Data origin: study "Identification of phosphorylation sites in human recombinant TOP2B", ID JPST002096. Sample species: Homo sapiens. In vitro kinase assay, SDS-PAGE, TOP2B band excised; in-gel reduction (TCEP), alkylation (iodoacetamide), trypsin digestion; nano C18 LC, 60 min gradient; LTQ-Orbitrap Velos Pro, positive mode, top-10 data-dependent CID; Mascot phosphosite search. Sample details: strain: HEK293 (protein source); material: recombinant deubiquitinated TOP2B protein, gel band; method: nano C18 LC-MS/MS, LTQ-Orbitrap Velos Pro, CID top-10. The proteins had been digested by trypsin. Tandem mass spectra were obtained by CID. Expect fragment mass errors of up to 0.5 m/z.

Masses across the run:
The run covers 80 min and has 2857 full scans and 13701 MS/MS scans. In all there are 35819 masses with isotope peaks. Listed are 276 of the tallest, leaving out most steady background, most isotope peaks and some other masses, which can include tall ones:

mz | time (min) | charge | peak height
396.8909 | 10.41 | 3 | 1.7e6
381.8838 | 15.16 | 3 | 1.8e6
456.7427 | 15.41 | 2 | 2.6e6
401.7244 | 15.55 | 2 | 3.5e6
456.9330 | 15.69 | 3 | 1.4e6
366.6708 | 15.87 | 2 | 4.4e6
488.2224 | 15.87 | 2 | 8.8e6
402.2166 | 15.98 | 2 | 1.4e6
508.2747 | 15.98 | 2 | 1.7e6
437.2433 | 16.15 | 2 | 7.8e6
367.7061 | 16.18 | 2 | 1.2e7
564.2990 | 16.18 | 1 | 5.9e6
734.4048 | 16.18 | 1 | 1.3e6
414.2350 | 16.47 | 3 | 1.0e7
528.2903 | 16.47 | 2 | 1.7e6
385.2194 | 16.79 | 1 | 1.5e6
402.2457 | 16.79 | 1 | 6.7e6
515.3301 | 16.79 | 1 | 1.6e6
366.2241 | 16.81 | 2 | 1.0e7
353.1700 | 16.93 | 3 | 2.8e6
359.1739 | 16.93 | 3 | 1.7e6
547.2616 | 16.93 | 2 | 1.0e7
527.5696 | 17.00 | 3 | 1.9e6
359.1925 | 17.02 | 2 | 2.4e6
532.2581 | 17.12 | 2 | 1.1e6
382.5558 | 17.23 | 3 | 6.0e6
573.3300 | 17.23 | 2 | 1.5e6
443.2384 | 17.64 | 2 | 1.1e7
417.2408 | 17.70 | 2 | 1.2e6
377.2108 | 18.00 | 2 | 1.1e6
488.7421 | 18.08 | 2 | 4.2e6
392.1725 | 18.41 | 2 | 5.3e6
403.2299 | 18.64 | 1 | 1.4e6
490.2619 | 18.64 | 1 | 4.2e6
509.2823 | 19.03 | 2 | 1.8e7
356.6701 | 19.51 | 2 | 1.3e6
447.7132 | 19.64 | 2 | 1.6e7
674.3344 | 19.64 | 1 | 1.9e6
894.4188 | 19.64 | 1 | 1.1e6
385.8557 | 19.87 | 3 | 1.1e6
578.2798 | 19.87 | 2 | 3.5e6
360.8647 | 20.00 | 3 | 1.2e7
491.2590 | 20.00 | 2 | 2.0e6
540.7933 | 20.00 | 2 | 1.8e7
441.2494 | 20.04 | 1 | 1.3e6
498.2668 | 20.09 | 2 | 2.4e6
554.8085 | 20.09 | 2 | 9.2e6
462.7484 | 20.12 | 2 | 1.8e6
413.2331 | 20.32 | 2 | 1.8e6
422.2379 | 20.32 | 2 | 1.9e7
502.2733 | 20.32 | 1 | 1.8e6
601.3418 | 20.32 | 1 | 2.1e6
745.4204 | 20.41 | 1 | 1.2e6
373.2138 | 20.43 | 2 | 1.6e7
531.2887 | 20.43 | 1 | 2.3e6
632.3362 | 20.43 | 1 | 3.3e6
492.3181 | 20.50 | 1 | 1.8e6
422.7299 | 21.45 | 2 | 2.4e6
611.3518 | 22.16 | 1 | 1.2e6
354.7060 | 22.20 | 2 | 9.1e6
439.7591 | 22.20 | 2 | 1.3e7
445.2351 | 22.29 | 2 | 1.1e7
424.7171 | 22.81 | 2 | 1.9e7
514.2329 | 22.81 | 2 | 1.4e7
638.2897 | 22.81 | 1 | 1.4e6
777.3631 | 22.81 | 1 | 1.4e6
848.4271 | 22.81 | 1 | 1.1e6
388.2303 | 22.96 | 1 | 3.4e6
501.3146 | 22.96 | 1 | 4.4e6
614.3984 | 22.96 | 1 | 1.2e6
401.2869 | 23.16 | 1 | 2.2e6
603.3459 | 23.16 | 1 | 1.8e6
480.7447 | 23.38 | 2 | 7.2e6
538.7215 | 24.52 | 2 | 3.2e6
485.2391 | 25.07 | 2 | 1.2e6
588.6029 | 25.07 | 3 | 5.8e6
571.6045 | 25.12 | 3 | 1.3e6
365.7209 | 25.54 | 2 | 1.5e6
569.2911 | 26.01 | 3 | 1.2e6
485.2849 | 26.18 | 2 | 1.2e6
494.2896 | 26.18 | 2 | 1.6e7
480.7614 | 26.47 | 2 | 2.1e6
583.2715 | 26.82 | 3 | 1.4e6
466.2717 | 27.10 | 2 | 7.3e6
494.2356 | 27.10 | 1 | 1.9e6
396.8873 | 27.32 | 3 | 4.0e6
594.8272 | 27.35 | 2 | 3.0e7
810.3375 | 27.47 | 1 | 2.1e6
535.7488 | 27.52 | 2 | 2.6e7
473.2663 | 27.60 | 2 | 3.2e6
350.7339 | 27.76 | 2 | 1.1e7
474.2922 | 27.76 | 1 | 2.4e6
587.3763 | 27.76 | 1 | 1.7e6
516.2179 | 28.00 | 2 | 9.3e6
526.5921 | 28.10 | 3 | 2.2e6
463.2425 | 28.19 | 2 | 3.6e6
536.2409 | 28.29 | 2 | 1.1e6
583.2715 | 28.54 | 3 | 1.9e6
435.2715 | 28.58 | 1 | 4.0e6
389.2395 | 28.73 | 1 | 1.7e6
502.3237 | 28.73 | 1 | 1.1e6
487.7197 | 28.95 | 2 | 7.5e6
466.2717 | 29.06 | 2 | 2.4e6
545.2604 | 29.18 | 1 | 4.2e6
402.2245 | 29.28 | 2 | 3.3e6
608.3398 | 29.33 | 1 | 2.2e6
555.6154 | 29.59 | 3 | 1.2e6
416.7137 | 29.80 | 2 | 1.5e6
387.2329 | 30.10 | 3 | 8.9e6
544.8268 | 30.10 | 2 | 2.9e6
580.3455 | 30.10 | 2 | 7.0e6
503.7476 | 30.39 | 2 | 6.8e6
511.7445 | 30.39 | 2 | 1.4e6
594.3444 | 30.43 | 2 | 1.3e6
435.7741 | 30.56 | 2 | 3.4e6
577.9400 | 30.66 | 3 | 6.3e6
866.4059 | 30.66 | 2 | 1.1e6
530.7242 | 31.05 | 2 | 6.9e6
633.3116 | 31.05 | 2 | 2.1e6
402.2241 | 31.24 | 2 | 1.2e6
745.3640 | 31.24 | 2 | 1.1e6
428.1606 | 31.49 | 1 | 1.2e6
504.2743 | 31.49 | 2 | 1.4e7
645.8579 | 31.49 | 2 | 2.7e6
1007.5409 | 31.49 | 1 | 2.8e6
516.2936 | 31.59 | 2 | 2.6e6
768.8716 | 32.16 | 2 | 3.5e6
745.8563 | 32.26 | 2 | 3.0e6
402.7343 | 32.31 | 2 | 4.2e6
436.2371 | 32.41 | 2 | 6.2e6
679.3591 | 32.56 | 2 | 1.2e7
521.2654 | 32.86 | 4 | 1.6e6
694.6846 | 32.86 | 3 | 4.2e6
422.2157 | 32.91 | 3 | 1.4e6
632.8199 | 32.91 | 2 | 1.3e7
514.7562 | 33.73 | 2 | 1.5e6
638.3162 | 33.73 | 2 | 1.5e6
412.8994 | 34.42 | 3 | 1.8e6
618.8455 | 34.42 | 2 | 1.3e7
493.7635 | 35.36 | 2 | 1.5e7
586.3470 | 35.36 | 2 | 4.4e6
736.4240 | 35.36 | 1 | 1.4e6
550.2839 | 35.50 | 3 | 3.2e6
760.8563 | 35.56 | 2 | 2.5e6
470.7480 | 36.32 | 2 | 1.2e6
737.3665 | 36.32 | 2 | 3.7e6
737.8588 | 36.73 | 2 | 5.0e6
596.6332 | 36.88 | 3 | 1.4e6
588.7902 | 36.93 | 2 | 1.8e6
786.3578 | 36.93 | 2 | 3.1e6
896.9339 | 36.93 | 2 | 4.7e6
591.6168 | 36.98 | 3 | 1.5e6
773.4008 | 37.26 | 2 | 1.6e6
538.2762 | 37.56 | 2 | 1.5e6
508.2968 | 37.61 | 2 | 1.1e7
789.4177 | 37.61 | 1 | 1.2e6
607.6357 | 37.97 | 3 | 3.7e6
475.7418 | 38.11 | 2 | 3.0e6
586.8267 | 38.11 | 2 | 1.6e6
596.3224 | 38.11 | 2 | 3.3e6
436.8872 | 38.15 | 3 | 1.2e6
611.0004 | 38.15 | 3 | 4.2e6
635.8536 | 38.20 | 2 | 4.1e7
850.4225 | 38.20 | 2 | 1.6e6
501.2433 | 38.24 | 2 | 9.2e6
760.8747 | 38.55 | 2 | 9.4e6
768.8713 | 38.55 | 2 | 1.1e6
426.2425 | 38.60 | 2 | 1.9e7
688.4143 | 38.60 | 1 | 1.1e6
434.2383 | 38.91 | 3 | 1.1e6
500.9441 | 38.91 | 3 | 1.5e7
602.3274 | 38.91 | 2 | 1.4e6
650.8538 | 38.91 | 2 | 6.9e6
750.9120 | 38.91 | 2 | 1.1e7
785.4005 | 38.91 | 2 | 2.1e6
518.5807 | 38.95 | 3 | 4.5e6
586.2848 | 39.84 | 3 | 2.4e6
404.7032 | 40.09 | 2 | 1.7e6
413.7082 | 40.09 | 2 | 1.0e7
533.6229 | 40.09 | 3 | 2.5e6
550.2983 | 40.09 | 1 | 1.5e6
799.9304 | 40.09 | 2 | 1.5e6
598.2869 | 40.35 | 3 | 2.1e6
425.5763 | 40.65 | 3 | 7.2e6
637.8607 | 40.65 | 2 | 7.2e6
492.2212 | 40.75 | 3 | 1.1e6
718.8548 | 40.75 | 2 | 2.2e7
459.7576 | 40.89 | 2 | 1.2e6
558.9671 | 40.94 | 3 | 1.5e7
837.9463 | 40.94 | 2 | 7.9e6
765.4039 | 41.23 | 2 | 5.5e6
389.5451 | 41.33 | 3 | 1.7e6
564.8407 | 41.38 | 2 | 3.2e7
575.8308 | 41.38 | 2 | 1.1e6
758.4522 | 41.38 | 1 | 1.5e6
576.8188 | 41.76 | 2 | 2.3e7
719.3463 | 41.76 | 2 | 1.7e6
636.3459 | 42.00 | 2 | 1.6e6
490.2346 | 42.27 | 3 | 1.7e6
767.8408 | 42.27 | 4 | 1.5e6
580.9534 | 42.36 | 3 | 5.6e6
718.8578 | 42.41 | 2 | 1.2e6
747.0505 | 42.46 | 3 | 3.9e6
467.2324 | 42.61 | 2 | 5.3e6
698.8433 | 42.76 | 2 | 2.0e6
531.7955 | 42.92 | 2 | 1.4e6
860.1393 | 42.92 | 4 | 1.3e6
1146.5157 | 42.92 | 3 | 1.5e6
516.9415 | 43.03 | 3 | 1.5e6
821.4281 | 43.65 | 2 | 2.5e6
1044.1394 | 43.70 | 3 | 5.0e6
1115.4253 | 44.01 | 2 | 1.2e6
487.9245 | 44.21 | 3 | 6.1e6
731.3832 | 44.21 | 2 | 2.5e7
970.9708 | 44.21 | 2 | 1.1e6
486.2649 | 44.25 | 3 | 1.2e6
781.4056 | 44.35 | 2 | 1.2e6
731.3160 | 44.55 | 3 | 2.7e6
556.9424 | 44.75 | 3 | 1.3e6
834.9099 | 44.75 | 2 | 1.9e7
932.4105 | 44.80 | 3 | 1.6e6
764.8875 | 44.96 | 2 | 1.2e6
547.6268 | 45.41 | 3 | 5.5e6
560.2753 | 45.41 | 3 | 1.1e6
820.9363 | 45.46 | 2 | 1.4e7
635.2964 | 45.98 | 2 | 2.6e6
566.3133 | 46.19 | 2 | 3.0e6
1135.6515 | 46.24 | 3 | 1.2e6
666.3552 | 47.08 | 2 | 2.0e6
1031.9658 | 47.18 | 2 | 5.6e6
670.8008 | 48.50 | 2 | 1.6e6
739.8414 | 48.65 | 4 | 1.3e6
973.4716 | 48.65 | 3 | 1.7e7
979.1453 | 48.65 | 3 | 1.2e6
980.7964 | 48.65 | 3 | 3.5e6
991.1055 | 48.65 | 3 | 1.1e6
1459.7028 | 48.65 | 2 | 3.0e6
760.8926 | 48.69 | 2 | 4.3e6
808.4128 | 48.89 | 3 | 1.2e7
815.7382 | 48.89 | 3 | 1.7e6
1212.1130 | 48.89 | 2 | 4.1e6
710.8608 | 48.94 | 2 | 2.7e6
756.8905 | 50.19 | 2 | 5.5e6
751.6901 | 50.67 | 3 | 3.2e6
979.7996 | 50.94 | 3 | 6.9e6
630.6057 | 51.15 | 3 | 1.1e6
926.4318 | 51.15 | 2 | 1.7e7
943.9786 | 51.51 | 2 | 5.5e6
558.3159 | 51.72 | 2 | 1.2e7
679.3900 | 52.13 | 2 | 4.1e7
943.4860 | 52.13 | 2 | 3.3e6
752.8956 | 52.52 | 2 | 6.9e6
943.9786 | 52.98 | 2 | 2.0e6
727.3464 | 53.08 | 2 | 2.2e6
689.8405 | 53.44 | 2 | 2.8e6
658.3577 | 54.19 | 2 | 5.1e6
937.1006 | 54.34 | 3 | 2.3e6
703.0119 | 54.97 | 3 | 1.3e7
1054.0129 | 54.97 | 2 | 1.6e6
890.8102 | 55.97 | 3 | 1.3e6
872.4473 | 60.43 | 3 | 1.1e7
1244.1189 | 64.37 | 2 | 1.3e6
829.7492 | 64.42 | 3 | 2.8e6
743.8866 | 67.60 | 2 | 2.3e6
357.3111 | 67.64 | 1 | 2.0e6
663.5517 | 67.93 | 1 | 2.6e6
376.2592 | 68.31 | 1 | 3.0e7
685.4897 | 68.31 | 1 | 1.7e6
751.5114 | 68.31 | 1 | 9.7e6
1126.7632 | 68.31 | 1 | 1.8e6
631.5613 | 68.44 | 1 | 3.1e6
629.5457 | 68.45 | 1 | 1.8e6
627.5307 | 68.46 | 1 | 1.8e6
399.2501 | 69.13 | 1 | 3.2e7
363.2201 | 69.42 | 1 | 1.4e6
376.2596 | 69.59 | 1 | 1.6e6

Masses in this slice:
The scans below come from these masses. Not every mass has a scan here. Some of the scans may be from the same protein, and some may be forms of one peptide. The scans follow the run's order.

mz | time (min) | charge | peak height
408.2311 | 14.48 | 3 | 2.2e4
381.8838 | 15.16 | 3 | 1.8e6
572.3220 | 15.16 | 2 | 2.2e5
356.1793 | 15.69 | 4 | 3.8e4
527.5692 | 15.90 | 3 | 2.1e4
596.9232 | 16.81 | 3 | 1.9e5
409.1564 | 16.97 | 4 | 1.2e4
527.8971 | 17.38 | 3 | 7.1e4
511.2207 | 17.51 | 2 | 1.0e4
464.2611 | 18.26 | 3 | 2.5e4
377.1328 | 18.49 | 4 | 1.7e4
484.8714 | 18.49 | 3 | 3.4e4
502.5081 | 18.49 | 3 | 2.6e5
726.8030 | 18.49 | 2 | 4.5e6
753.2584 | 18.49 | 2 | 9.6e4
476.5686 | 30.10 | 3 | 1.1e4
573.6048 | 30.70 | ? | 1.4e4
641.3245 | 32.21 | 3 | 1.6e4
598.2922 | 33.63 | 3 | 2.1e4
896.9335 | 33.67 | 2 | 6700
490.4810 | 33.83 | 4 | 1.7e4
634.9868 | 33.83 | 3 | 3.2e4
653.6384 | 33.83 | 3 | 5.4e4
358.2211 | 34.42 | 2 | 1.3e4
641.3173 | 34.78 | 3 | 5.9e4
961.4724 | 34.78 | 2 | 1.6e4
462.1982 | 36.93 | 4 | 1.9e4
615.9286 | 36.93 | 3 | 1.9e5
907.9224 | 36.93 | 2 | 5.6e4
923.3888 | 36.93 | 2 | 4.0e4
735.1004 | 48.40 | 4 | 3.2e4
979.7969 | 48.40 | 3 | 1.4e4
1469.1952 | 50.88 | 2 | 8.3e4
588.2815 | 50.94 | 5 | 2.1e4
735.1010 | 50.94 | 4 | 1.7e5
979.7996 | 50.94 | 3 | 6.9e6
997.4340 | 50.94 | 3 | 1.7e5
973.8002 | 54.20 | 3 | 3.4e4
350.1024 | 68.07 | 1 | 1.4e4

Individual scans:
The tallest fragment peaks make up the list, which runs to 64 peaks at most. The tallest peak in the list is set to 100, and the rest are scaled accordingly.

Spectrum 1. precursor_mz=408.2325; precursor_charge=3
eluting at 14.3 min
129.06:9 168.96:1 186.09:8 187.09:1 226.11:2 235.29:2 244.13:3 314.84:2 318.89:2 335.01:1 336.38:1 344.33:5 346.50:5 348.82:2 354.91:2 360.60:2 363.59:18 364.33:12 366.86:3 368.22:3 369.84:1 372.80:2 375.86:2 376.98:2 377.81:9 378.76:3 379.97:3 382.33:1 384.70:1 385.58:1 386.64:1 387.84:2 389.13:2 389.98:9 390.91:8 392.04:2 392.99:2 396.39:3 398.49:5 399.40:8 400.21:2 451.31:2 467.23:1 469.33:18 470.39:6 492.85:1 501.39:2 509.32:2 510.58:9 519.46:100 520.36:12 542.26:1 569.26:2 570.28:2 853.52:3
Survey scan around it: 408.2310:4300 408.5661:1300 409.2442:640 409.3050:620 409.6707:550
Marked peaks:
- 244.13: y2 +PK
- 469.33: y4 +PK
- 235.29: y4²⁺
- 853.52: y8
- 519.46: y10²⁺ +PS
- 186.09: b2 +GK
- 377.81: b8²⁺
- 129.06: y1-H2O
- 226.11: y2-H2O
- 510.58: y10-H2O²⁺ or y10-NH3²⁺
- 470.39: y4 isotope
Candidates, best first:
1. GKPSS(-h2o)DTVPKPK (prob. 0.35)
2. GKPSSD(-h2o)TVPKPK (prob. 0.30)
3. GKPSSDT(-h2o)VPKPK (prob. 0.10)
4. GKPS(-h2o)SDTVPKPK (prob. 0.10)

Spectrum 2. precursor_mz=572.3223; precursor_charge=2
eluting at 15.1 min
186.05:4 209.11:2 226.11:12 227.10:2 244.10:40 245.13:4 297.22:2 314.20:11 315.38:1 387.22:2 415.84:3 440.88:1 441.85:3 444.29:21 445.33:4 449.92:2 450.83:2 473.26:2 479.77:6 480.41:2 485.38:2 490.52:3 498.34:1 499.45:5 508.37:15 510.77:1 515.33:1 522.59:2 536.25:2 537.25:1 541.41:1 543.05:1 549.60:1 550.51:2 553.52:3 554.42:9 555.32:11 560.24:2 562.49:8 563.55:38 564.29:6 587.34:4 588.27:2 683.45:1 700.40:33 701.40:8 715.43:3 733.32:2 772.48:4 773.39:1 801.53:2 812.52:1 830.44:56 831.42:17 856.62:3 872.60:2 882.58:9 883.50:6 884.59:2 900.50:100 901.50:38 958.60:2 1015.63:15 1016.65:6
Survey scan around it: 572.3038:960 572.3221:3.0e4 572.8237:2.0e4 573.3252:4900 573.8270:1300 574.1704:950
Marked peaks:
- 244.10: y2 +PK
- 444.29: y4 +TV
- 733.32: y7 +SSD
- 830.44: y8 +P
- 415.84: y8²⁺
- 958.60: y9 +K
- 479.77: y9²⁺
- 1015.63: y10 +G
- 508.37: y10²⁺
- 186.05: b2 +KG
- 314.20: b3 +K
- 498.34: b5 +PS
- 700.40: b7 +SD
- 801.53: b8 +T
- 900.50: b9 +V
- 226.11: y2-H2O
- 715.43: y7-H2O
- 882.58: b9-H2O
- 563.55: p-H2O²⁺
- 445.33: y4 isotope
- 701.40: b7 isotope
- 831.42: y8 isotope
- 901.50: b9 isotope
- 1016.65: y10 isotope
Candidates, best first:
1. KGKPSSDTVPK (prob. 0.99)

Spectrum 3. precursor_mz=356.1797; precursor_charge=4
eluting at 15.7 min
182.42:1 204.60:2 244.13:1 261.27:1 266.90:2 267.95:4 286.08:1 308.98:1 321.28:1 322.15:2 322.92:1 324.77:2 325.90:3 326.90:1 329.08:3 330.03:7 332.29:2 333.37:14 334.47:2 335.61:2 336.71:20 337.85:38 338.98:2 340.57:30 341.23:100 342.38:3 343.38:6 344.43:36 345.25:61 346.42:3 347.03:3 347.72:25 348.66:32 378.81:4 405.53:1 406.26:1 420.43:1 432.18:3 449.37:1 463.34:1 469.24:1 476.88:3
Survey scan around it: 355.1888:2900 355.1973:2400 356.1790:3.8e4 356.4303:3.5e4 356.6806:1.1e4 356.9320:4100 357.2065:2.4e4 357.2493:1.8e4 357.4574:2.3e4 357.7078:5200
Marked peaks: -
Candidates, best first: no peptide assigned

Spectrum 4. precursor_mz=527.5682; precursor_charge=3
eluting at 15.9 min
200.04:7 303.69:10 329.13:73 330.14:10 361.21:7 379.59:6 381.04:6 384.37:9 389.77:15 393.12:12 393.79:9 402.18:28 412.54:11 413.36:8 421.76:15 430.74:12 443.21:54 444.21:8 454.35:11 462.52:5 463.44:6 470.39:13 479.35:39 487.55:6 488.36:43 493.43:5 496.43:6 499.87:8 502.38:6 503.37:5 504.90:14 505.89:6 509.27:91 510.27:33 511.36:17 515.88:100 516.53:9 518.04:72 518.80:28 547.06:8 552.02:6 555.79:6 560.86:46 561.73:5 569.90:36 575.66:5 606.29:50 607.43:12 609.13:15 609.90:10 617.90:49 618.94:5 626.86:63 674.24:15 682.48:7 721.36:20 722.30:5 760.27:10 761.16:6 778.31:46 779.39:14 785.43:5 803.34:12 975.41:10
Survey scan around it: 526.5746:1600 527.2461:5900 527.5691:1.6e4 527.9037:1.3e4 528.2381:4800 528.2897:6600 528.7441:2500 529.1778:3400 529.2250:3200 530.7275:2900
Marked peaks:
- 329.13: y3 +PGR
- 443.21: y4 +N
- 606.29: y5 +Y
- 303.69: y5²⁺
- 721.36: y6 +D
- 361.21: y6²⁺
- 778.31: y7 +G
- 389.77: y7²⁺
- 454.35: y8²⁺ +E
- 575.66: y10²⁺ +EN
- 200.04: b2 +KA
- 674.24: b7
- 803.34: b8 +E
- 402.18: b8²⁺
- 430.74: b9²⁺ +G
- 975.41: b10 +D
- 488.36: b10²⁺
- 569.90: b11²⁺ +Y
- 626.86: b12²⁺ +N
- 760.27: y7-H2O
- 502.38: y9-H2O²⁺
- 393.12: b8-H2O²⁺
- 421.76: b9-H2O²⁺
- 479.35: b10-H2O²⁺
- 560.86: b11-H2O²⁺
- 617.90: b12-H2O²⁺
- 444.21: y4 isotope
- 607.43: y5 isotope
- 722.30: y6 isotope
- 761.16: y7-H2O isotope
- 779.39: y7 isotope
Candidates, best first:
1. KASGSENEGDYNPGR (prob. 0.99)

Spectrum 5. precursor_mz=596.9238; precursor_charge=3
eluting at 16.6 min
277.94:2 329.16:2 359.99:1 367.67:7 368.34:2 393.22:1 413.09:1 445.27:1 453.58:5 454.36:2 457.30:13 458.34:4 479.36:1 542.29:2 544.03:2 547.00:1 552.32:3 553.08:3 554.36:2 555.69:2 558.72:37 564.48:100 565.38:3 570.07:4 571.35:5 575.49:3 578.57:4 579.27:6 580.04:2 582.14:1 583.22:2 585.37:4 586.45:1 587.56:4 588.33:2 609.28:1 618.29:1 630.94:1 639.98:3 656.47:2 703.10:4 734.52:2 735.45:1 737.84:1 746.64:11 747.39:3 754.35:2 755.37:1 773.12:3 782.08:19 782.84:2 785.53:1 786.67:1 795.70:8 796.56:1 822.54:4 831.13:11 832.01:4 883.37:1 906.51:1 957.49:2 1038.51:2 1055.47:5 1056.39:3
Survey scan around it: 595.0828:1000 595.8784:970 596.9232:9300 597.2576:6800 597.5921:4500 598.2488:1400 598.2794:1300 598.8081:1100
Marked peaks:
- 457.30: y4
- 571.35: y5 +N
- 734.52: y6 +Y
- 367.67: y6²⁺
- 575.49: y10²⁺
- 639.98: y11²⁺ +E
- 831.13: y15²⁺
- 754.35: b7
- 1055.47: b10 +EGD
- 703.10: y13-H3PO4²⁺
- 746.64: y14-H3PO4²⁺
- 782.08: y15-H3PO4²⁺
- 957.49: b10-H3PO4
- 773.12: b15-H3PO4²⁺
- 564.48: p-H3PO4³⁺
- 458.34: y4 isotope
- 735.45: y6 isotope
- 1056.39: b10 isotope
Candidates, best first:
1. KASGS(ph)ENEGDYNPGRK (prob. 0.60)
2. KAS(ph)GSENEGDYNPGRK (prob. 0.35)

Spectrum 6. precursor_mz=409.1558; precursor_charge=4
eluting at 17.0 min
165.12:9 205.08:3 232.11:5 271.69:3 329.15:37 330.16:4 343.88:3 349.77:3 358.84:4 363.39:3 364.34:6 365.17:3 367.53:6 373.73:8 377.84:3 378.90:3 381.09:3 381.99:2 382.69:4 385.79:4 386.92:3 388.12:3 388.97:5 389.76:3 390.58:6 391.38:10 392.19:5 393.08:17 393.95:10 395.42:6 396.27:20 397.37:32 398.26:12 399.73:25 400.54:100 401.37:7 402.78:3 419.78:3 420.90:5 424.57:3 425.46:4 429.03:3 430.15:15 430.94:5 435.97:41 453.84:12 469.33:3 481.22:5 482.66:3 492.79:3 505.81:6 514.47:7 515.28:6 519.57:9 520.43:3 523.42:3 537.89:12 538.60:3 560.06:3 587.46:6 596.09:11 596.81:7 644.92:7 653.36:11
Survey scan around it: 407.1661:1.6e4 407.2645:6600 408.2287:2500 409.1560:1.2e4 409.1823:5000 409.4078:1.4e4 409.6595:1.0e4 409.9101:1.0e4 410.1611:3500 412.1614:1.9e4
Marked peaks: -
Candidates, best first: unidentified

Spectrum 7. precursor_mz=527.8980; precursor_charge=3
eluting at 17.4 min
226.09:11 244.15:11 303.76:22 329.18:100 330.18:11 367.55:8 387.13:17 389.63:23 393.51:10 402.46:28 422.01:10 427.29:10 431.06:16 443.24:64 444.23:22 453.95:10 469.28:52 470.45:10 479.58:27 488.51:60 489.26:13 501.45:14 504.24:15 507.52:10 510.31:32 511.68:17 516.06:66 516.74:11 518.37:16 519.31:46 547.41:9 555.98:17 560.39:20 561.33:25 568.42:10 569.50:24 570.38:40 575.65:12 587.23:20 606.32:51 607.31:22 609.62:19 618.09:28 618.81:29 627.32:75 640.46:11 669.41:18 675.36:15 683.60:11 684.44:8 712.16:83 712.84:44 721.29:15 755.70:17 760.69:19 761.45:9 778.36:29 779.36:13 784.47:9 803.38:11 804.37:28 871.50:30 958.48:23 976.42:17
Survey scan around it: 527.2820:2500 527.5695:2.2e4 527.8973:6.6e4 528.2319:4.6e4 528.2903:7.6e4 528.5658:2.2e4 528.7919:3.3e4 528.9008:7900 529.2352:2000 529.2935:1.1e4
Against scan 4, the neutral mass is about 0.99 Da heavier. Shared peaks include scan 4's b12²⁺, y3, y4, y5, y5²⁺, y6, y7 and y7²⁺.
Marked peaks:
- 329.18: y3 +PGR
- 443.24: y4 +N
- 606.32: y5 +Y
- 303.76: y5²⁺
- 721.29: y6 +D
- 778.36: y7 +G
- 389.63: y7²⁺
- 511.68: y9²⁺ +N(deam)E
- 675.36: b7
- 804.37: b8 +E
- 976.42: b10 +GD
- 488.51: b10²⁺
- 570.38: b11²⁺ +Y
- 627.32: b12²⁺ +N
- 444.23: y4 isotope
- 607.31: y5 isotope
- 779.36: y7 isotope
Candidates, best first:
1. KASGSEN(deam)EGDYNPGR (prob. 0.75)
2. anything else (prob. 0.25)

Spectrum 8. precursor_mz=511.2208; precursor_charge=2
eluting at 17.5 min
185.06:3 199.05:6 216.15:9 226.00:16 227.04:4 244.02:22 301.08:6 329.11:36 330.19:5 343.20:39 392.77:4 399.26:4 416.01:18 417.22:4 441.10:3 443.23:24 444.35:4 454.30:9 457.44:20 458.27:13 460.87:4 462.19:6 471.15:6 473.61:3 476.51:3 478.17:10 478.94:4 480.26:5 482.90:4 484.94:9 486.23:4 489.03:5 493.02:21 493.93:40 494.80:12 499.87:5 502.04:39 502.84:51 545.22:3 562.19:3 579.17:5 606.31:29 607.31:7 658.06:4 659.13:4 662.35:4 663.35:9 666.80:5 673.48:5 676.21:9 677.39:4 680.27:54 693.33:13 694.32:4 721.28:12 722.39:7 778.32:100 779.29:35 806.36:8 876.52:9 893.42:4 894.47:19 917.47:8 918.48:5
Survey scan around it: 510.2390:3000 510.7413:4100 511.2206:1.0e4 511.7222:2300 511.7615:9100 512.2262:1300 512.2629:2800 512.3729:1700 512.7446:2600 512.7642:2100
Compared with scan 4, this peptide measures about 559.26 Da lighter. Recurring here: scan 4's y3, y4, y5, y6, y7 and y8²⁺. Shifted by that mass: that scan's b8 to 244.02 (b2 here), b10 to 416.01 (b4 here).
Marked peaks:
- 329.11: y3 +PGR
- 443.23: y4 +N
- 606.31: y5 +Y
- 721.28: y6 +D
- 778.32: y7 +G
- 454.30: y8²⁺ +E
- 244.02: b2 +NE
- 301.08: b3 +G
- 416.01: b4 +D
- 579.17: b5 +Y
- 693.33: b6 +N
- 226.00: b2-H2O
- 562.19: b5-NH3
- 676.21: b6-NH3
- 216.15: a2
- 502.04: p-H2O²⁺
- 444.35: y4 isotope
- 607.31: y5 isotope
- 677.39: b6-NH3 isotope
- 694.32: b6 isotope
- 722.39: y6 isotope
- 779.29: y7 isotope
Candidates, best first:
1. NEGDYNPGR (prob. 0.99)

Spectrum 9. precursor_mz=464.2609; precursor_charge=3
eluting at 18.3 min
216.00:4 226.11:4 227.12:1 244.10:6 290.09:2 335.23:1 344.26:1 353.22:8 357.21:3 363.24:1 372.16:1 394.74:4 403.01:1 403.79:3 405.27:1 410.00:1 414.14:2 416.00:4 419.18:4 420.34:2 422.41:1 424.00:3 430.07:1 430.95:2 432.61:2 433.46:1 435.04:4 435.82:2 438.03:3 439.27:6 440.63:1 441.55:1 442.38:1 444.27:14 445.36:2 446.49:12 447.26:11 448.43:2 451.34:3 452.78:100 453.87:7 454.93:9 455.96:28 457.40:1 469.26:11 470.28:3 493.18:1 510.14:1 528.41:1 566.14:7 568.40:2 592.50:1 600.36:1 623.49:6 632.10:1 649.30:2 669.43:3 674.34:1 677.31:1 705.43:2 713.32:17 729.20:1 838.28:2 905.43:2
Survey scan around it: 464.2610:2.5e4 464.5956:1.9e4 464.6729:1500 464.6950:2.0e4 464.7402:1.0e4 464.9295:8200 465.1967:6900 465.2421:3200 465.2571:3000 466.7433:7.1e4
Marked peaks: -
Candidates, best first: unknown

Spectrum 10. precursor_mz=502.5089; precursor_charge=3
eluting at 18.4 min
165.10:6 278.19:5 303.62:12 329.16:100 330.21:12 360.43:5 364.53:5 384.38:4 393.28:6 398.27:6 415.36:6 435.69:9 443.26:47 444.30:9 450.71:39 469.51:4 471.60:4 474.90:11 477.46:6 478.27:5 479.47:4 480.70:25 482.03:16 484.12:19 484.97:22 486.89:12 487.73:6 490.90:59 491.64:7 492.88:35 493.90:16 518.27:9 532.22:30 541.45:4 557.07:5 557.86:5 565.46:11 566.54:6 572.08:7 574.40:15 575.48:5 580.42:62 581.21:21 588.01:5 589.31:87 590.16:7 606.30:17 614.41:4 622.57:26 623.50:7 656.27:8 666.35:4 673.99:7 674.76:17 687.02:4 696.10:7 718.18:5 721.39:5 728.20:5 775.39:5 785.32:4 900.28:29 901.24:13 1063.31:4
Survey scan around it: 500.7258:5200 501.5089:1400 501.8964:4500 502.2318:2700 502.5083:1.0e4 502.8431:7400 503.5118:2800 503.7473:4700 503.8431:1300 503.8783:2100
Against scan 4, the neutral mass is about 75.18 Da lighter. Recurring here: scan 4's y3, y4, y5, y5²⁺ and y6. Moved by the same mass, divided by the ion's charge: scan 4's b8 to 728.20 (b7 here), b9²⁺ to 393.28 (b8²⁺ here), b10 to 900.28 (b9 here), b10²⁺ to 450.71 (b9²⁺ here), b11²⁺ to 532.22 (b10²⁺ here).
Marked peaks:
- 329.16: y3 +PGR
- 165.10: y3²⁺
- 443.26: y4 +N
- 606.30: y5 +Y
- 303.62: y5²⁺
- 721.39: y6 +D
- 484.97: b5
- 728.20: b7 +NE
- 785.32: b8 +G
- 393.28: b8²⁺
- 900.28: b9 +D
- 450.71: b9²⁺
- 1063.31: b10 +Y
- 532.22: b10²⁺
- 589.31: b11²⁺ +N
- 580.42: b11-H2O²⁺
- 444.30: y4 isotope
- 901.24: b9 isotope
Candidates, best first:
1. ASGSENEGDYNPGR plus an iron(III) ion in place of three protons (+52.911 Da), site not determined (prob. 0.90)

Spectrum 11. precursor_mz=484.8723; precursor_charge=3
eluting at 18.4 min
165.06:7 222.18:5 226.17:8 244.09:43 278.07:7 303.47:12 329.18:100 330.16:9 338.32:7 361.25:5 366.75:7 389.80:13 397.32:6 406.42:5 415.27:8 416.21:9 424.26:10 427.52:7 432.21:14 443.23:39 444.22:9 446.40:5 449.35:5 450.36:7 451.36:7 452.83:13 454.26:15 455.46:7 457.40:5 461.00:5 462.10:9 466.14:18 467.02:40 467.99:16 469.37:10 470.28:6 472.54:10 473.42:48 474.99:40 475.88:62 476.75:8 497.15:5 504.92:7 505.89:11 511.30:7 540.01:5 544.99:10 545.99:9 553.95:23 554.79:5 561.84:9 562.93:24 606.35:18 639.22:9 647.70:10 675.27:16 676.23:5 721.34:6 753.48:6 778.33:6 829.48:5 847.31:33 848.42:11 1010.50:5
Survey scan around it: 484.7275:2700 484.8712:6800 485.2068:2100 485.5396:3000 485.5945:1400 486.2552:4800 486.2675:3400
Against scan 10, this peptide measures about 52.91 Da lighter. Recurring here: scan 10's y3, y3²⁺, y4, y5 and y6. Shifted by that mass, divided by the ion's charge: that scan's b5 to 432.21, b7 to 675.27, b8²⁺ to 366.75, b9 to 847.31, b9²⁺ to 424.26.
Marked peaks:
- 329.18: y3 +PGR
- 165.06: y3²⁺
- 443.23: y4 +N
- 222.18: y4²⁺
- 606.35: y5 +Y
- 721.34: y6 +D
- 361.25: y6²⁺
- 778.33: y7 +G
- 389.80: y7²⁺
- 454.26: y8²⁺ +E
- 511.30: y9²⁺ +N
- 647.70: y12²⁺ +GSE
- 432.21: b5
- 675.27: b7 +NE
- 338.32: b7²⁺
- 366.75: b8²⁺ +G
- 847.31: b9 +D
- 424.26: b9²⁺
- 1010.50: b10 +Y
- 505.89: b10²⁺
- 562.93: b11²⁺ +N
- 553.95: b11-H2O²⁺
- 444.22: y4 isotope
- 676.23: b7 isotope
- 848.42: b9 isotope
Candidates, best first:
1. ASGSENEGDYNPGR (prob. 0.99)

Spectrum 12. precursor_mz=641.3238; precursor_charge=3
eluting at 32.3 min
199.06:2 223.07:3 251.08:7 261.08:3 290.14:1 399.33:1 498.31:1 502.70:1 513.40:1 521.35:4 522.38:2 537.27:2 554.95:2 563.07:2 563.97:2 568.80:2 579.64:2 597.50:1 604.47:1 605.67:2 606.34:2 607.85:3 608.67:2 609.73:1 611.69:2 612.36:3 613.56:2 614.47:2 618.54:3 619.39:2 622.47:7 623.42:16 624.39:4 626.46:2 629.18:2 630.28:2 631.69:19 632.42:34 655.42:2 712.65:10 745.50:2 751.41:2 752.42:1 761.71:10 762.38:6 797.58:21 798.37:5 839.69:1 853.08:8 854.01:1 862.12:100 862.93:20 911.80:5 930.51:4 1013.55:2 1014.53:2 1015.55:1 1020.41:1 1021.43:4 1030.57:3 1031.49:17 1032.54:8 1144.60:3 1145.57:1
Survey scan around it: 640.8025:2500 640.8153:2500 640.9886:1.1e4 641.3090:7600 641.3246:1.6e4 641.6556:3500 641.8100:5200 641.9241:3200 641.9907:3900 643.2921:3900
Marked peaks:
- 712.65: y13²⁺
- 761.71: y14²⁺ +V
- 797.58: y15²⁺ +A
- 862.12: y16²⁺ +E
- 199.06: b2 +VV
- 612.36: b6
- 853.08: y16-H2O²⁺
Candidates, best first:
1. VVEAVNSDSDSEFGIPKK picked at isotope +1 (prob. 0.85)
2. anything else (prob. 0.15)

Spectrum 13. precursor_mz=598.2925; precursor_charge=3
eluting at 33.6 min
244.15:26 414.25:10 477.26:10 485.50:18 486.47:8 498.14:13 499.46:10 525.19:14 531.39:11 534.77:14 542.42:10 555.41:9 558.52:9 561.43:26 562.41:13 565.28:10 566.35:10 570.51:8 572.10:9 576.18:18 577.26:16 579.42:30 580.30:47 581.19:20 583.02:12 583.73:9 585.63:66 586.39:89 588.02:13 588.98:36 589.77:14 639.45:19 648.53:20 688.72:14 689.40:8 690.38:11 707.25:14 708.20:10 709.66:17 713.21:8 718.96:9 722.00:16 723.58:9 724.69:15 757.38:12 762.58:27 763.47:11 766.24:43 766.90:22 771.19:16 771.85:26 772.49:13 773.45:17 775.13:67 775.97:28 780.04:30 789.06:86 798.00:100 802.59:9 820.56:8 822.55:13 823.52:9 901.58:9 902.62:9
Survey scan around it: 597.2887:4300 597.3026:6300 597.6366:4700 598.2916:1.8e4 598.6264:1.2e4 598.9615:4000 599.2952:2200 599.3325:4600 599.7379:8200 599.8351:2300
Marked peaks:
- 244.15: y2 +PK
- 414.25: y4 +GI
- 561.43: y5 +F
- 690.38: y6 +E
- 648.53: y12²⁺
- 798.00: y15²⁺ +EAV
- 498.14: b5
- 718.96: b14²⁺
- 775.13: b15²⁺ +I
- 766.24: b15-H2O²⁺
Candidates, best first:
1. VVEAVNSDSDSEFGIPK (prob. 0.90)

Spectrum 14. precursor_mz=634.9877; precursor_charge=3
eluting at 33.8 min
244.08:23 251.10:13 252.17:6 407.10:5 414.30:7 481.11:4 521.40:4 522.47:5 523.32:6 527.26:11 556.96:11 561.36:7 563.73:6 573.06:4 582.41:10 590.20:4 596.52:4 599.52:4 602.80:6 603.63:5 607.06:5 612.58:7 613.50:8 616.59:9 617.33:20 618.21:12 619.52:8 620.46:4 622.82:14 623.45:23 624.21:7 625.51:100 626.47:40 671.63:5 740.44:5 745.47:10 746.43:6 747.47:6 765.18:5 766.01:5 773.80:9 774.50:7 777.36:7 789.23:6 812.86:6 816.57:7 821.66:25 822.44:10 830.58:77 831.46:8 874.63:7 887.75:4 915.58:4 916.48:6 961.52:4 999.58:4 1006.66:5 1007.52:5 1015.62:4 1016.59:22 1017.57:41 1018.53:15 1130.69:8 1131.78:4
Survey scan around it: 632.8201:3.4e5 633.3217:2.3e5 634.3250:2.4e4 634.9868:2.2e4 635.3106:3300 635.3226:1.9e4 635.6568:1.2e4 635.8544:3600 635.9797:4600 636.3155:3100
Relative to scan 13, the neutral mass is about 110.09 Da heavier. Recurring here: scan 13's y2 and y5. Moved by the same mass, divided by the ion's charge: scan 13's b14²⁺ to 773.80 (b15²⁺ here), b15²⁺ to 830.58 (b16²⁺ here).
Marked peaks:
- 244.08: y2 +PK
- 561.36: y5 +FGI
- 777.36: y7 +SE
- 961.52: y9 +SD(-h2o)
- 481.11: y9²⁺
- 582.41: y11²⁺ +SD
- 527.26: b5
- 740.44: b7 +VN
- 563.73: b11²⁺
- 745.47: b14²⁺ +SEF
- 773.80: b15²⁺ +G
- 830.58: b16²⁺ +I
Candidates, best first:
1. KVVEAVNSDSD(-h2o)SEFGIPK (prob. 0.55)
2. KVVEAVNSDS(-h2o)DSEFGIPK (prob. 0.15)
3. KVVEAVNSD(-h2o)SDSEFGIPK (prob. 0.05)
4. anything else (prob. 0.25)

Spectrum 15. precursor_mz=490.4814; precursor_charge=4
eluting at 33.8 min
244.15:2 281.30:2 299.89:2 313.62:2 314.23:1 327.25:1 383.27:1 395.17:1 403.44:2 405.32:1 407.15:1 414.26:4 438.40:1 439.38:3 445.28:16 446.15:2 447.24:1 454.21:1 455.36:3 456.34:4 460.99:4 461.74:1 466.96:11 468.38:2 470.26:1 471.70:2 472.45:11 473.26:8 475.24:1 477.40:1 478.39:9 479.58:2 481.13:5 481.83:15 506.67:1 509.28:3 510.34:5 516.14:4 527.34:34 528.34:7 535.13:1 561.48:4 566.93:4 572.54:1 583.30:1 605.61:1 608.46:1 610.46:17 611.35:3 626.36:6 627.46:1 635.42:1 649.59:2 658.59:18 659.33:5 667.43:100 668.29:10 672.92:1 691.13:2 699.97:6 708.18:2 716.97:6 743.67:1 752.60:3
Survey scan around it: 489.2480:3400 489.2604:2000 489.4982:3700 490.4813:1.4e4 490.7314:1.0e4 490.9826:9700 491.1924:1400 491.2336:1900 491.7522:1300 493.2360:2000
Marked peaks:
- 414.26: y4
- 561.48: y5 +F
- 566.93: y10²⁺
- 610.46: y11²⁺ +S
- 667.43: y12²⁺ +N
- 716.97: y13²⁺ +V
- 456.34: b4
- 527.34: b5 +A
- 626.36: b6 +V
- 699.97: b13²⁺
- 510.34: b5-NH3
- 658.59: y12-H2O²⁺ or y12-NH3²⁺
- 528.34: b5 isotope
- 627.46: b6 isotope
Candidates, best first:
1. KVVEAVNSDSDSEFGIPK with a calcium ion in place of two protons (+37.947 Da); the site is not settled (prob. 0.90)

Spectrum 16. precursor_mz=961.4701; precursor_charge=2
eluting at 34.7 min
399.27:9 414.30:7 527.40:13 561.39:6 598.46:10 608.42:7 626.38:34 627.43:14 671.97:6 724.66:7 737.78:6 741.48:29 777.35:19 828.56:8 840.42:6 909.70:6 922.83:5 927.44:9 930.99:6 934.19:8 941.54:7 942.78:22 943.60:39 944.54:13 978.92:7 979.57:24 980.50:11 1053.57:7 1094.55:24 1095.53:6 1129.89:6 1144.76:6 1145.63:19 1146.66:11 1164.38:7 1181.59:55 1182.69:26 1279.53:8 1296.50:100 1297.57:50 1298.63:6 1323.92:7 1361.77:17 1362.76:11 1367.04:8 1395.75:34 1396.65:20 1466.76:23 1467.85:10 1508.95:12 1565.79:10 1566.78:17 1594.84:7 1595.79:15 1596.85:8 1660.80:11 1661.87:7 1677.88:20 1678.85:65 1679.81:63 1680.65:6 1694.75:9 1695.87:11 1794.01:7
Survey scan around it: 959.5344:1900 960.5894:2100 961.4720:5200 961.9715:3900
Compared with scan 15, the neutral mass is about 36.97 Da lighter. The peaks in common include scan 15's b5, b6, y4 and y5.
Marked peaks:
- 414.30: y4
- 561.39: y5 +F
- 777.35: y7 +SE
- 979.57: y9 +SD
- 1094.55: y10 +D
- 1181.59: y11 +S
- 1296.50: y12 +N(deam)
- 1395.75: y13 +V
- 1466.76: y14 +A
- 1595.79: y15 +E
- 1694.75: y16 +V
- 1794.01: y17 +V
- 527.40: b5
- 626.38: b6 +V
- 741.48: b7 +N(deam)
- 828.56: b8 +S
- 943.60: b9 +D
- 1145.63: b11 +SD
- 1361.77: b13 +SE
- 1565.79: b15 +FG
- 1678.85: b16 +I
- 1279.53: y12-NH3
- 1677.88: y16-NH3
- 608.42: b6-H2O
- 1660.80: b16-H2O
- 598.46: a6
- 627.43: b6 isotope
- 944.54: b9 isotope
- 980.50: y9 isotope
- 1095.53: y10 isotope
- 1146.66: b11 isotope
- 1182.69: y11 isotope
- 1297.57: y12 isotope
- 1362.76: b13 isotope
- 1396.65: y13 isotope
- 1467.85: y14 isotope
- 1596.85: y15 isotope
- 1679.81: b16 isotope
- 1695.87: y16 isotope
Candidates, best first:
1. KVVEAVN(deam)SDSDSEFGIPK (prob. 0.99)

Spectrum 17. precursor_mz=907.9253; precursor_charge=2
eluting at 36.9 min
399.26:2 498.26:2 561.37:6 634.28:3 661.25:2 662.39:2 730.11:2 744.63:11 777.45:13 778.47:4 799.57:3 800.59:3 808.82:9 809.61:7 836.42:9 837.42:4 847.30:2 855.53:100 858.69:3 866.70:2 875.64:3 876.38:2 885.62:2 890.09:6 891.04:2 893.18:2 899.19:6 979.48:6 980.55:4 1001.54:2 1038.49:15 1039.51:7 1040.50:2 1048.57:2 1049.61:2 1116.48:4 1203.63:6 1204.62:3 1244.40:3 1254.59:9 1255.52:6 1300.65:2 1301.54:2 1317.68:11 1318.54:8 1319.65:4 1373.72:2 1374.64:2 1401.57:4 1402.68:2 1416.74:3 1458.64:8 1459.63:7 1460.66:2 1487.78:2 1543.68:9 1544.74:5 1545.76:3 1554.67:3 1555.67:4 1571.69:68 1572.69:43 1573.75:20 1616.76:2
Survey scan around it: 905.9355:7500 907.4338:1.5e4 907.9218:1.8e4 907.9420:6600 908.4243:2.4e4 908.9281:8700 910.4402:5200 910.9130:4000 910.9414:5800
Against scan 16, the neutral mass is about 107.09 Da lighter. Recurring here: that scan's y5, y7 and y9. Moved by the same mass: scan 16's b9 to 836.42 (b8 here), b11 to 1038.49 (b10 here), b13 to 1254.59 (b12 here), b15 to 1458.64 (b14 here), b16 to 1571.69 (b15 here).
Marked peaks:
- 561.37: y5
- 777.45: y7 +SE
- 979.48: y9 +SD
- 1116.48: y10 +D(na)
- 1203.63: y11 +S
- 1317.68: y12 +N
- 1416.74: y13 +V
- 744.63: y14²⁺ +A
- 1616.76: y15 +E
- 808.82: y15²⁺
- 399.26: b4
- 836.42: b8
- 1038.49: b10 +SD
- 1254.59: b12 +SE
- 1401.57: b13 +F
- 1458.64: b14 +G
- 1571.69: b15 +I
- 1300.65: y12-NH3
- 1554.67: b15-NH3
- 1373.72: a13
- 1543.68: a15
- 778.47: y7 isotope
- 837.42: b8 isotope
- 980.55: y9 isotope
- 1039.51: b10 isotope
- 1204.62: y11 isotope
- 1255.52: b12 isotope
- 1301.54: y12-NH3 isotope
- 1318.54: y12 isotope
- 1402.68: b13 isotope
- 1459.63: b14 isotope
- 1555.67: b15-NH3 isotope
- 1572.69: b15 isotope
Candidates, best first:
1. VVEAVNSDSDSEFGIPK with a sodium ion in place of a proton (+21.982 Da) (unlocalised) (prob. 0.90)

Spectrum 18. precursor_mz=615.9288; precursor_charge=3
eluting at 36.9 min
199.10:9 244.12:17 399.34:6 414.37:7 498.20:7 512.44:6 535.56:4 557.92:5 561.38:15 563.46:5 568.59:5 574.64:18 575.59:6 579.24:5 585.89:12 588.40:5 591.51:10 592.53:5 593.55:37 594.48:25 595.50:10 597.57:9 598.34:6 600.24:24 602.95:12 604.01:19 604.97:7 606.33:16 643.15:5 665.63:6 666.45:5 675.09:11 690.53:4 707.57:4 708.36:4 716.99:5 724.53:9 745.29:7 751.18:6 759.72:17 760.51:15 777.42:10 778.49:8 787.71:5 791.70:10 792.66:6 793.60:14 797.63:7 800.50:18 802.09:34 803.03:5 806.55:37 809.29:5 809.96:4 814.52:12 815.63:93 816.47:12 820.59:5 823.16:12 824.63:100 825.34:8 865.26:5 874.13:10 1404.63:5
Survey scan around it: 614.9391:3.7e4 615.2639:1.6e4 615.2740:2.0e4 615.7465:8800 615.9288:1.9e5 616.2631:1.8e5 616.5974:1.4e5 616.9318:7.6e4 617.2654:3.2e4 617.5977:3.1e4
Against scan 13, the neutral mass is about 52.91 Da heavier. Shared peaks include scan 13's b5, y2, y4, y5 and y6. Shifted by that mass, divided by the ion's charge: scan 13's b14²⁺ to 745.29, y12²⁺ to 675.09, y15²⁺ to 824.63.
Marked peaks:
- 244.12: y2 +PK
- 414.37: y4 +GI
- 561.38: y5 +F
- 690.53: y6 +E
- 777.42: y7 +S
- 574.64: y10²⁺ +DSD(fe)
- 675.09: y12²⁺ +NS
- 724.53: y13²⁺ +V
- 759.72: y14²⁺ +A
- 824.63: y15²⁺ +E
- 874.13: y16²⁺ +V
- 199.10: b2 +VV
- 399.34: b4 +EA
- 498.20: b5 +V
- 814.52: b8 +NSD
- 716.99: b13²⁺
- 745.29: b14²⁺ +G
- 802.09: b15²⁺ +I
- 815.63: y15-H2O²⁺
Candidates, best first:
1. VVEAVNSDSDSEFGIPK + an iron(III) ion in place of three protons (+52.911 Da) (site open) (prob. 0.90)

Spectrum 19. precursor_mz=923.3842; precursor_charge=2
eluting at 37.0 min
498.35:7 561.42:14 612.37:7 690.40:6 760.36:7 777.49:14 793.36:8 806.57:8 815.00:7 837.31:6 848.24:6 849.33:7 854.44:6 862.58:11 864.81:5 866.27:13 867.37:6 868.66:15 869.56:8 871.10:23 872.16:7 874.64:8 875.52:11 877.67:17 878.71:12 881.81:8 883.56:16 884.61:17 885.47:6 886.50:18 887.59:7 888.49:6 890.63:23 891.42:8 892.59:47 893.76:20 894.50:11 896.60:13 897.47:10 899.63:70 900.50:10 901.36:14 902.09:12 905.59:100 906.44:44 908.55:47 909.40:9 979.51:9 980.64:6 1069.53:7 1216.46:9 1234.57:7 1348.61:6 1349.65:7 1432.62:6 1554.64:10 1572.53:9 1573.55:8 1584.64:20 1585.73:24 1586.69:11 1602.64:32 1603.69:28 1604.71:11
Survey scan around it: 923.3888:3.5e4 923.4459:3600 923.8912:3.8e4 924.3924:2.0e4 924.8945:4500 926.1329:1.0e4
Same neutral mass as scan 18, at another charge and at about the same time. A modification may sit on another residue here, which would move the fragments between the two sites. The peaks in common include scan 18's b5, y5, y6 and y7.
Marked peaks:
- 561.42: y5
- 690.40: y6 +E
- 777.49: y7 +S
- 892.59: y8 +D
- 979.51: y9 +S
- 1234.57: y11 +SD(fe)
- 1348.61: y12 +N
- 498.35: b5
- 612.37: b6 +N
- 1069.53: b10
- 1432.62: b13 +SEF
- 1602.64: b15 +GI
- 874.64: y8-H2O
- 875.52: y8-NH3
- 1216.46: y11-H2O
- 849.33: b8-H2O
- 1584.64: b15-H2O
- 1585.73: b15-NH3
- 893.76: y8 isotope
- 980.64: y9 isotope
- 1586.69: b15-NH3 isotope
- 1603.69: b15 isotope
Candidates, best first:
1. VVEAVNSDSDSEFGIPK plus an iron(III) ion in place of three protons (+52.911 Da), site not determined (prob. 0.90)

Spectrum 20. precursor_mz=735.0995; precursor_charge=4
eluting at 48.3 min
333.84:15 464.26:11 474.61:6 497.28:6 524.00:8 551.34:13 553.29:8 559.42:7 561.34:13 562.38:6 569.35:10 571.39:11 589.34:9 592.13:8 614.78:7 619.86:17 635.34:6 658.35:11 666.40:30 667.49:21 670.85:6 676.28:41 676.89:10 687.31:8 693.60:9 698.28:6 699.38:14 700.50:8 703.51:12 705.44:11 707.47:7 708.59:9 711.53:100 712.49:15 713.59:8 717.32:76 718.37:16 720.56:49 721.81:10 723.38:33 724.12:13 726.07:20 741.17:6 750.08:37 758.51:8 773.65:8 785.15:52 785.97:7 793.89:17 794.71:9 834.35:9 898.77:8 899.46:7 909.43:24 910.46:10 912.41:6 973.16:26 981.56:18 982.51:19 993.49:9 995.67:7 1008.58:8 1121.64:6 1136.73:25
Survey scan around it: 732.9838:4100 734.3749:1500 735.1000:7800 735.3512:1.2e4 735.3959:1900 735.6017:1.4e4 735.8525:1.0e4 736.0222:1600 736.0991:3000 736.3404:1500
Marked peaks:
- 569.35: y5
- 666.40: y6 +P
- 333.84: y6²⁺
- 993.49: y9 +PTE
- 497.28: y9²⁺
- 720.56: y13²⁺
- 793.89: y14²⁺ +F
- 464.26: b4
- 707.47: b6 +DQ
- 909.43: b8 +DS
- 619.86: b11²⁺ +DVD
- 676.28: b12²⁺ +I
- 750.08: b13²⁺ +F
- 973.16: b17²⁺
- 1136.73: b20²⁺ +PTE
- 711.53: y13-H2O²⁺
- 561.34: b5-H2O
- 551.34: y5-H2O or a5
- 562.38: b5-H2O isotope
- 910.46: b8 isotope
Candidates, best first:
1. KTSFDQDSDVDIFPSDFPTEPPSLPR (prob. 0.90)

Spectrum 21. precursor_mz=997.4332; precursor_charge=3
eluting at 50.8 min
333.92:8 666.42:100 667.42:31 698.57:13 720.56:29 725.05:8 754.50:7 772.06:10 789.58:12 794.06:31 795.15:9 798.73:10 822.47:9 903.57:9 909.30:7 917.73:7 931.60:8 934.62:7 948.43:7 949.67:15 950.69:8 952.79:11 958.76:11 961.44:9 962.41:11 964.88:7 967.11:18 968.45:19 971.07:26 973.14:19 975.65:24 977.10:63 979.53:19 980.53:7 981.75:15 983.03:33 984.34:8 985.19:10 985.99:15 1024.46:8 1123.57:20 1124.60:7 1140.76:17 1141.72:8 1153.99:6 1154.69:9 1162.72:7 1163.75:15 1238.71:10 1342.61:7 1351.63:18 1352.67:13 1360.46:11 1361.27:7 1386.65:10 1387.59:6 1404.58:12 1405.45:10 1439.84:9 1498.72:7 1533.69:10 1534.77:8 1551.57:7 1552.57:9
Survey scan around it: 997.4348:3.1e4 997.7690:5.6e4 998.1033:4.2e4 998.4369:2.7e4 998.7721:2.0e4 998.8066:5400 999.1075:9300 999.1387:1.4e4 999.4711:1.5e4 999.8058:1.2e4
Marked peaks: -
Candidates, best first: no confident match

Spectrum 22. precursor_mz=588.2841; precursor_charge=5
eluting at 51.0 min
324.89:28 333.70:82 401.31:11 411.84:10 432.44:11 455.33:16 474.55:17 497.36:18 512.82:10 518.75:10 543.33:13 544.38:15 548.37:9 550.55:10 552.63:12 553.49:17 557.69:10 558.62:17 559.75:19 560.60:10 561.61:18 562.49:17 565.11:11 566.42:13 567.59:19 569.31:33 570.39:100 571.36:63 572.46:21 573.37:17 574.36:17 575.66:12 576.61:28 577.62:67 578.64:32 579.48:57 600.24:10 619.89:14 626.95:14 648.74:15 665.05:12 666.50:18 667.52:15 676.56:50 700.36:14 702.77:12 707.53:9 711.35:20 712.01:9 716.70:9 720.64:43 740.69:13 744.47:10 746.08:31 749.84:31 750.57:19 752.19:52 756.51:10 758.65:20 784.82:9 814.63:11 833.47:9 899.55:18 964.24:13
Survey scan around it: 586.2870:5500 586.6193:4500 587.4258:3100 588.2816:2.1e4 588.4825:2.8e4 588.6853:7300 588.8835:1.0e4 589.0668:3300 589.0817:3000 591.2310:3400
Same neutral mass as scan 20, at another charge, but 3 min later. Recurring here: that scan's b6, b12²⁺, b13²⁺, y5, y6, y6²⁺ and y13²⁺.
Marked peaks:
- 569.31: y5
- 666.50: y6 +P
- 333.70: y6²⁺
- 720.64: y13²⁺
- 579.48: b5
- 707.53: b6 +Q
- 411.84: b7²⁺ +D
- 512.82: b9²⁺ +SD
- 676.56: b12²⁺ +VDI
- 749.84: b13²⁺ +F
- 455.33: b8²⁺ or y4-NH3
Candidates, best first:
1. KTSFDQDSDVDIFPSDFPTEPPSLPR (prob. 0.99)

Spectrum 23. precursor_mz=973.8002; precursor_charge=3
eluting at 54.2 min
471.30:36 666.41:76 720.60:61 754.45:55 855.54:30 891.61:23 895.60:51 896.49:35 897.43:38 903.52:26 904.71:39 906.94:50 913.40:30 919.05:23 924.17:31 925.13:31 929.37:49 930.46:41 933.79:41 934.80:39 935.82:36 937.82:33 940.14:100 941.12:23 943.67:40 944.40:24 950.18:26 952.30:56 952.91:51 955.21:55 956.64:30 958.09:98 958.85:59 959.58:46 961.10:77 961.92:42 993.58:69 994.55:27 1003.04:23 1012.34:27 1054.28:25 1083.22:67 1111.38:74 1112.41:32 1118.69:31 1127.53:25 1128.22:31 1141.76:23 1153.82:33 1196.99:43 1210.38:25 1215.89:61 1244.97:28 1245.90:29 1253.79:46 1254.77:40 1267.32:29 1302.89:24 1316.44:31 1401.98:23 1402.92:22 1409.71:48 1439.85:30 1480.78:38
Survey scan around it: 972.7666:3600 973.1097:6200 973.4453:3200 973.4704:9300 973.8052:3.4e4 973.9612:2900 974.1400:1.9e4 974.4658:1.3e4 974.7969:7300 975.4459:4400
Marked peaks:
- 666.41: y6
- 993.58: y9 +PTE
- 1439.85: y13
- 720.60: y13²⁺
- 891.61: b8
- 1480.78: b13
- 1012.34: b18²⁺
- 1127.53: b20²⁺ +TE
- 994.55: y9 isotope
Candidates, best first:
1. KT(-h2o)SFDQDSDVDIFPSDFPTEPPSLPR (prob. 0.05)
2. KTSFDQD(-h2o)SDVDIFPSDFPTEPPSLPR (prob. 0.05)
3. KTSFD(-h2o)QDSDVDIFPSDFPTEPPSLPR (prob. 0.05)
4. KTSFDQDSD(-h2o)VDIFPSDFPTEPPSLPR (prob. 0.05)
5. anything else (prob. 0.80)

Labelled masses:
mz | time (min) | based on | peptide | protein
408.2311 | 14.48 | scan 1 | GKPSS(-h2o)DTVPKPK (site uncertain) | TOP2B
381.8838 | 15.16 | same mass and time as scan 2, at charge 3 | KGKPSSDTVPK | TOP2B
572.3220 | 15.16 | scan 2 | KGKPSSDTVPK | TOP2B
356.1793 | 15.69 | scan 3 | unknown | -
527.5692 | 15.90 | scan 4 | KASGSENEGDYNPGR | TOP2B
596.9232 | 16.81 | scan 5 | KASGS(ph)ENEGDYNPGRK (site uncertain) | TOP2B
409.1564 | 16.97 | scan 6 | unknown | -
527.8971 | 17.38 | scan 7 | KASGSEN(deam)EGDYNPGR (uncertain) | TOP2B, if the peptide is right
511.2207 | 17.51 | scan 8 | NEGDYNPGR | TOP2B
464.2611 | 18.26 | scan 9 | unknown | -
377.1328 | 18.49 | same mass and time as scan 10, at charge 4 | ASGSENEGDYNPGR with an iron(III) ion in place of three protons (+52.911 Da) (unlocalised) | TOP2B
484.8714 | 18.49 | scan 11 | ASGSENEGDYNPGR | TOP2B
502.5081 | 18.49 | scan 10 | ASGSENEGDYNPGR and an iron(III) ion in place of three protons (+52.911 Da), position not fixed by the fragments | TOP2B
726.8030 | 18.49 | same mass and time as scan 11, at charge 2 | ASGSENEGDYNPGR | TOP2B
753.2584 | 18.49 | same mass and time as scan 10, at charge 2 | ASGSENEGDYNPGR and an iron(III) ion in place of three protons (+52.911 Da), position not fixed by the fragments | TOP2B
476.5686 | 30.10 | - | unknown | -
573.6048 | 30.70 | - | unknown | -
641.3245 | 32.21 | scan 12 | VVEAVNSDSDSEFGIPKK picked at isotope +1 | TOP2B
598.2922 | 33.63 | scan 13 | VVEAVNSDSDSEFGIPK | TOP2B
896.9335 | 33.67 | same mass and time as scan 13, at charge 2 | VVEAVNSDSDSEFGIPK | TOP2B
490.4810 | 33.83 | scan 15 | KVVEAVNSDSDSEFGIPK with a calcium ion in place of two protons (+37.947 Da) (unlocalised) | TOP2B
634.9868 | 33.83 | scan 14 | KVVEAVNSDSD(-h2o)SEFGIPK (uncertain) | TOP2B, if the peptide is right
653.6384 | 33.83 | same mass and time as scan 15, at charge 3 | KVVEAVNSDSDSEFGIPK, carrying a calcium ion in place of two protons (+37.947 Da) at an undetermined site | TOP2B
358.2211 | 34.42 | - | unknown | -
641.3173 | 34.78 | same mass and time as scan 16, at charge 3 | KVVEAVN(deam)SDSDSEFGIPK | TOP2B
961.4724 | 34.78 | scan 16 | KVVEAVN(deam)SDSDSEFGIPK | TOP2B
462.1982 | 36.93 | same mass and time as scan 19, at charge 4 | VVEAVNSDSDSEFGIPK + an iron(III) ion in place of three protons (+52.911 Da) (site open) | TOP2B
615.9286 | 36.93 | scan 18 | VVEAVNSDSDSEFGIPK, carrying an iron(III) ion in place of three protons (+52.911 Da) at an undetermined site | TOP2B
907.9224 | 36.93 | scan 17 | VVEAVNSDSDSEFGIPK plus a sodium ion in place of a proton (+21.982 Da), site not determined | TOP2B
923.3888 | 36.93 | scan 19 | VVEAVNSDSDSEFGIPK with an iron(III) ion in place of three protons (+52.911 Da); the site is not settled | TOP2B
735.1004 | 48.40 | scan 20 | KTSFDQDSDVDIFPSDFPTEPPSLPR | TOP2B
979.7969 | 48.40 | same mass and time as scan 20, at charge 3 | KTSFDQDSDVDIFPSDFPTEPPSLPR | TOP2B
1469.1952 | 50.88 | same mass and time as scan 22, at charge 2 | KTSFDQDSDVDIFPSDFPTEPPSLPR | TOP2B
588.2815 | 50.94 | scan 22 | KTSFDQDSDVDIFPSDFPTEPPSLPR | TOP2B
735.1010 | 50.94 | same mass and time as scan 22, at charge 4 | KTSFDQDSDVDIFPSDFPTEPPSLPR | TOP2B
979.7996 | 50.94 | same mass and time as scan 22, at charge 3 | KTSFDQDSDVDIFPSDFPTEPPSLPR | TOP2B
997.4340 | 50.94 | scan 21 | unknown | -
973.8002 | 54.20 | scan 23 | KT(-h2o)SFDQDSDVDIFPSDFPTEPPSLPR (only a guess) | TOP2B, if the peptide is right
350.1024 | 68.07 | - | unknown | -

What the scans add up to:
- Scans 1, 2, 4, 5, 8, 10, 11, 12, 13, 15, 16, 17, 18, 19, 20 and 22: 10 peptides of DNA topoisomerase 2-beta (TOP2B, Q02880). These scans cover residues 1496-1508, 1515-1533, 1548-1563 and 1574-1599 of its 1626 residues. Scans 7, 14 and 23 may belong here too.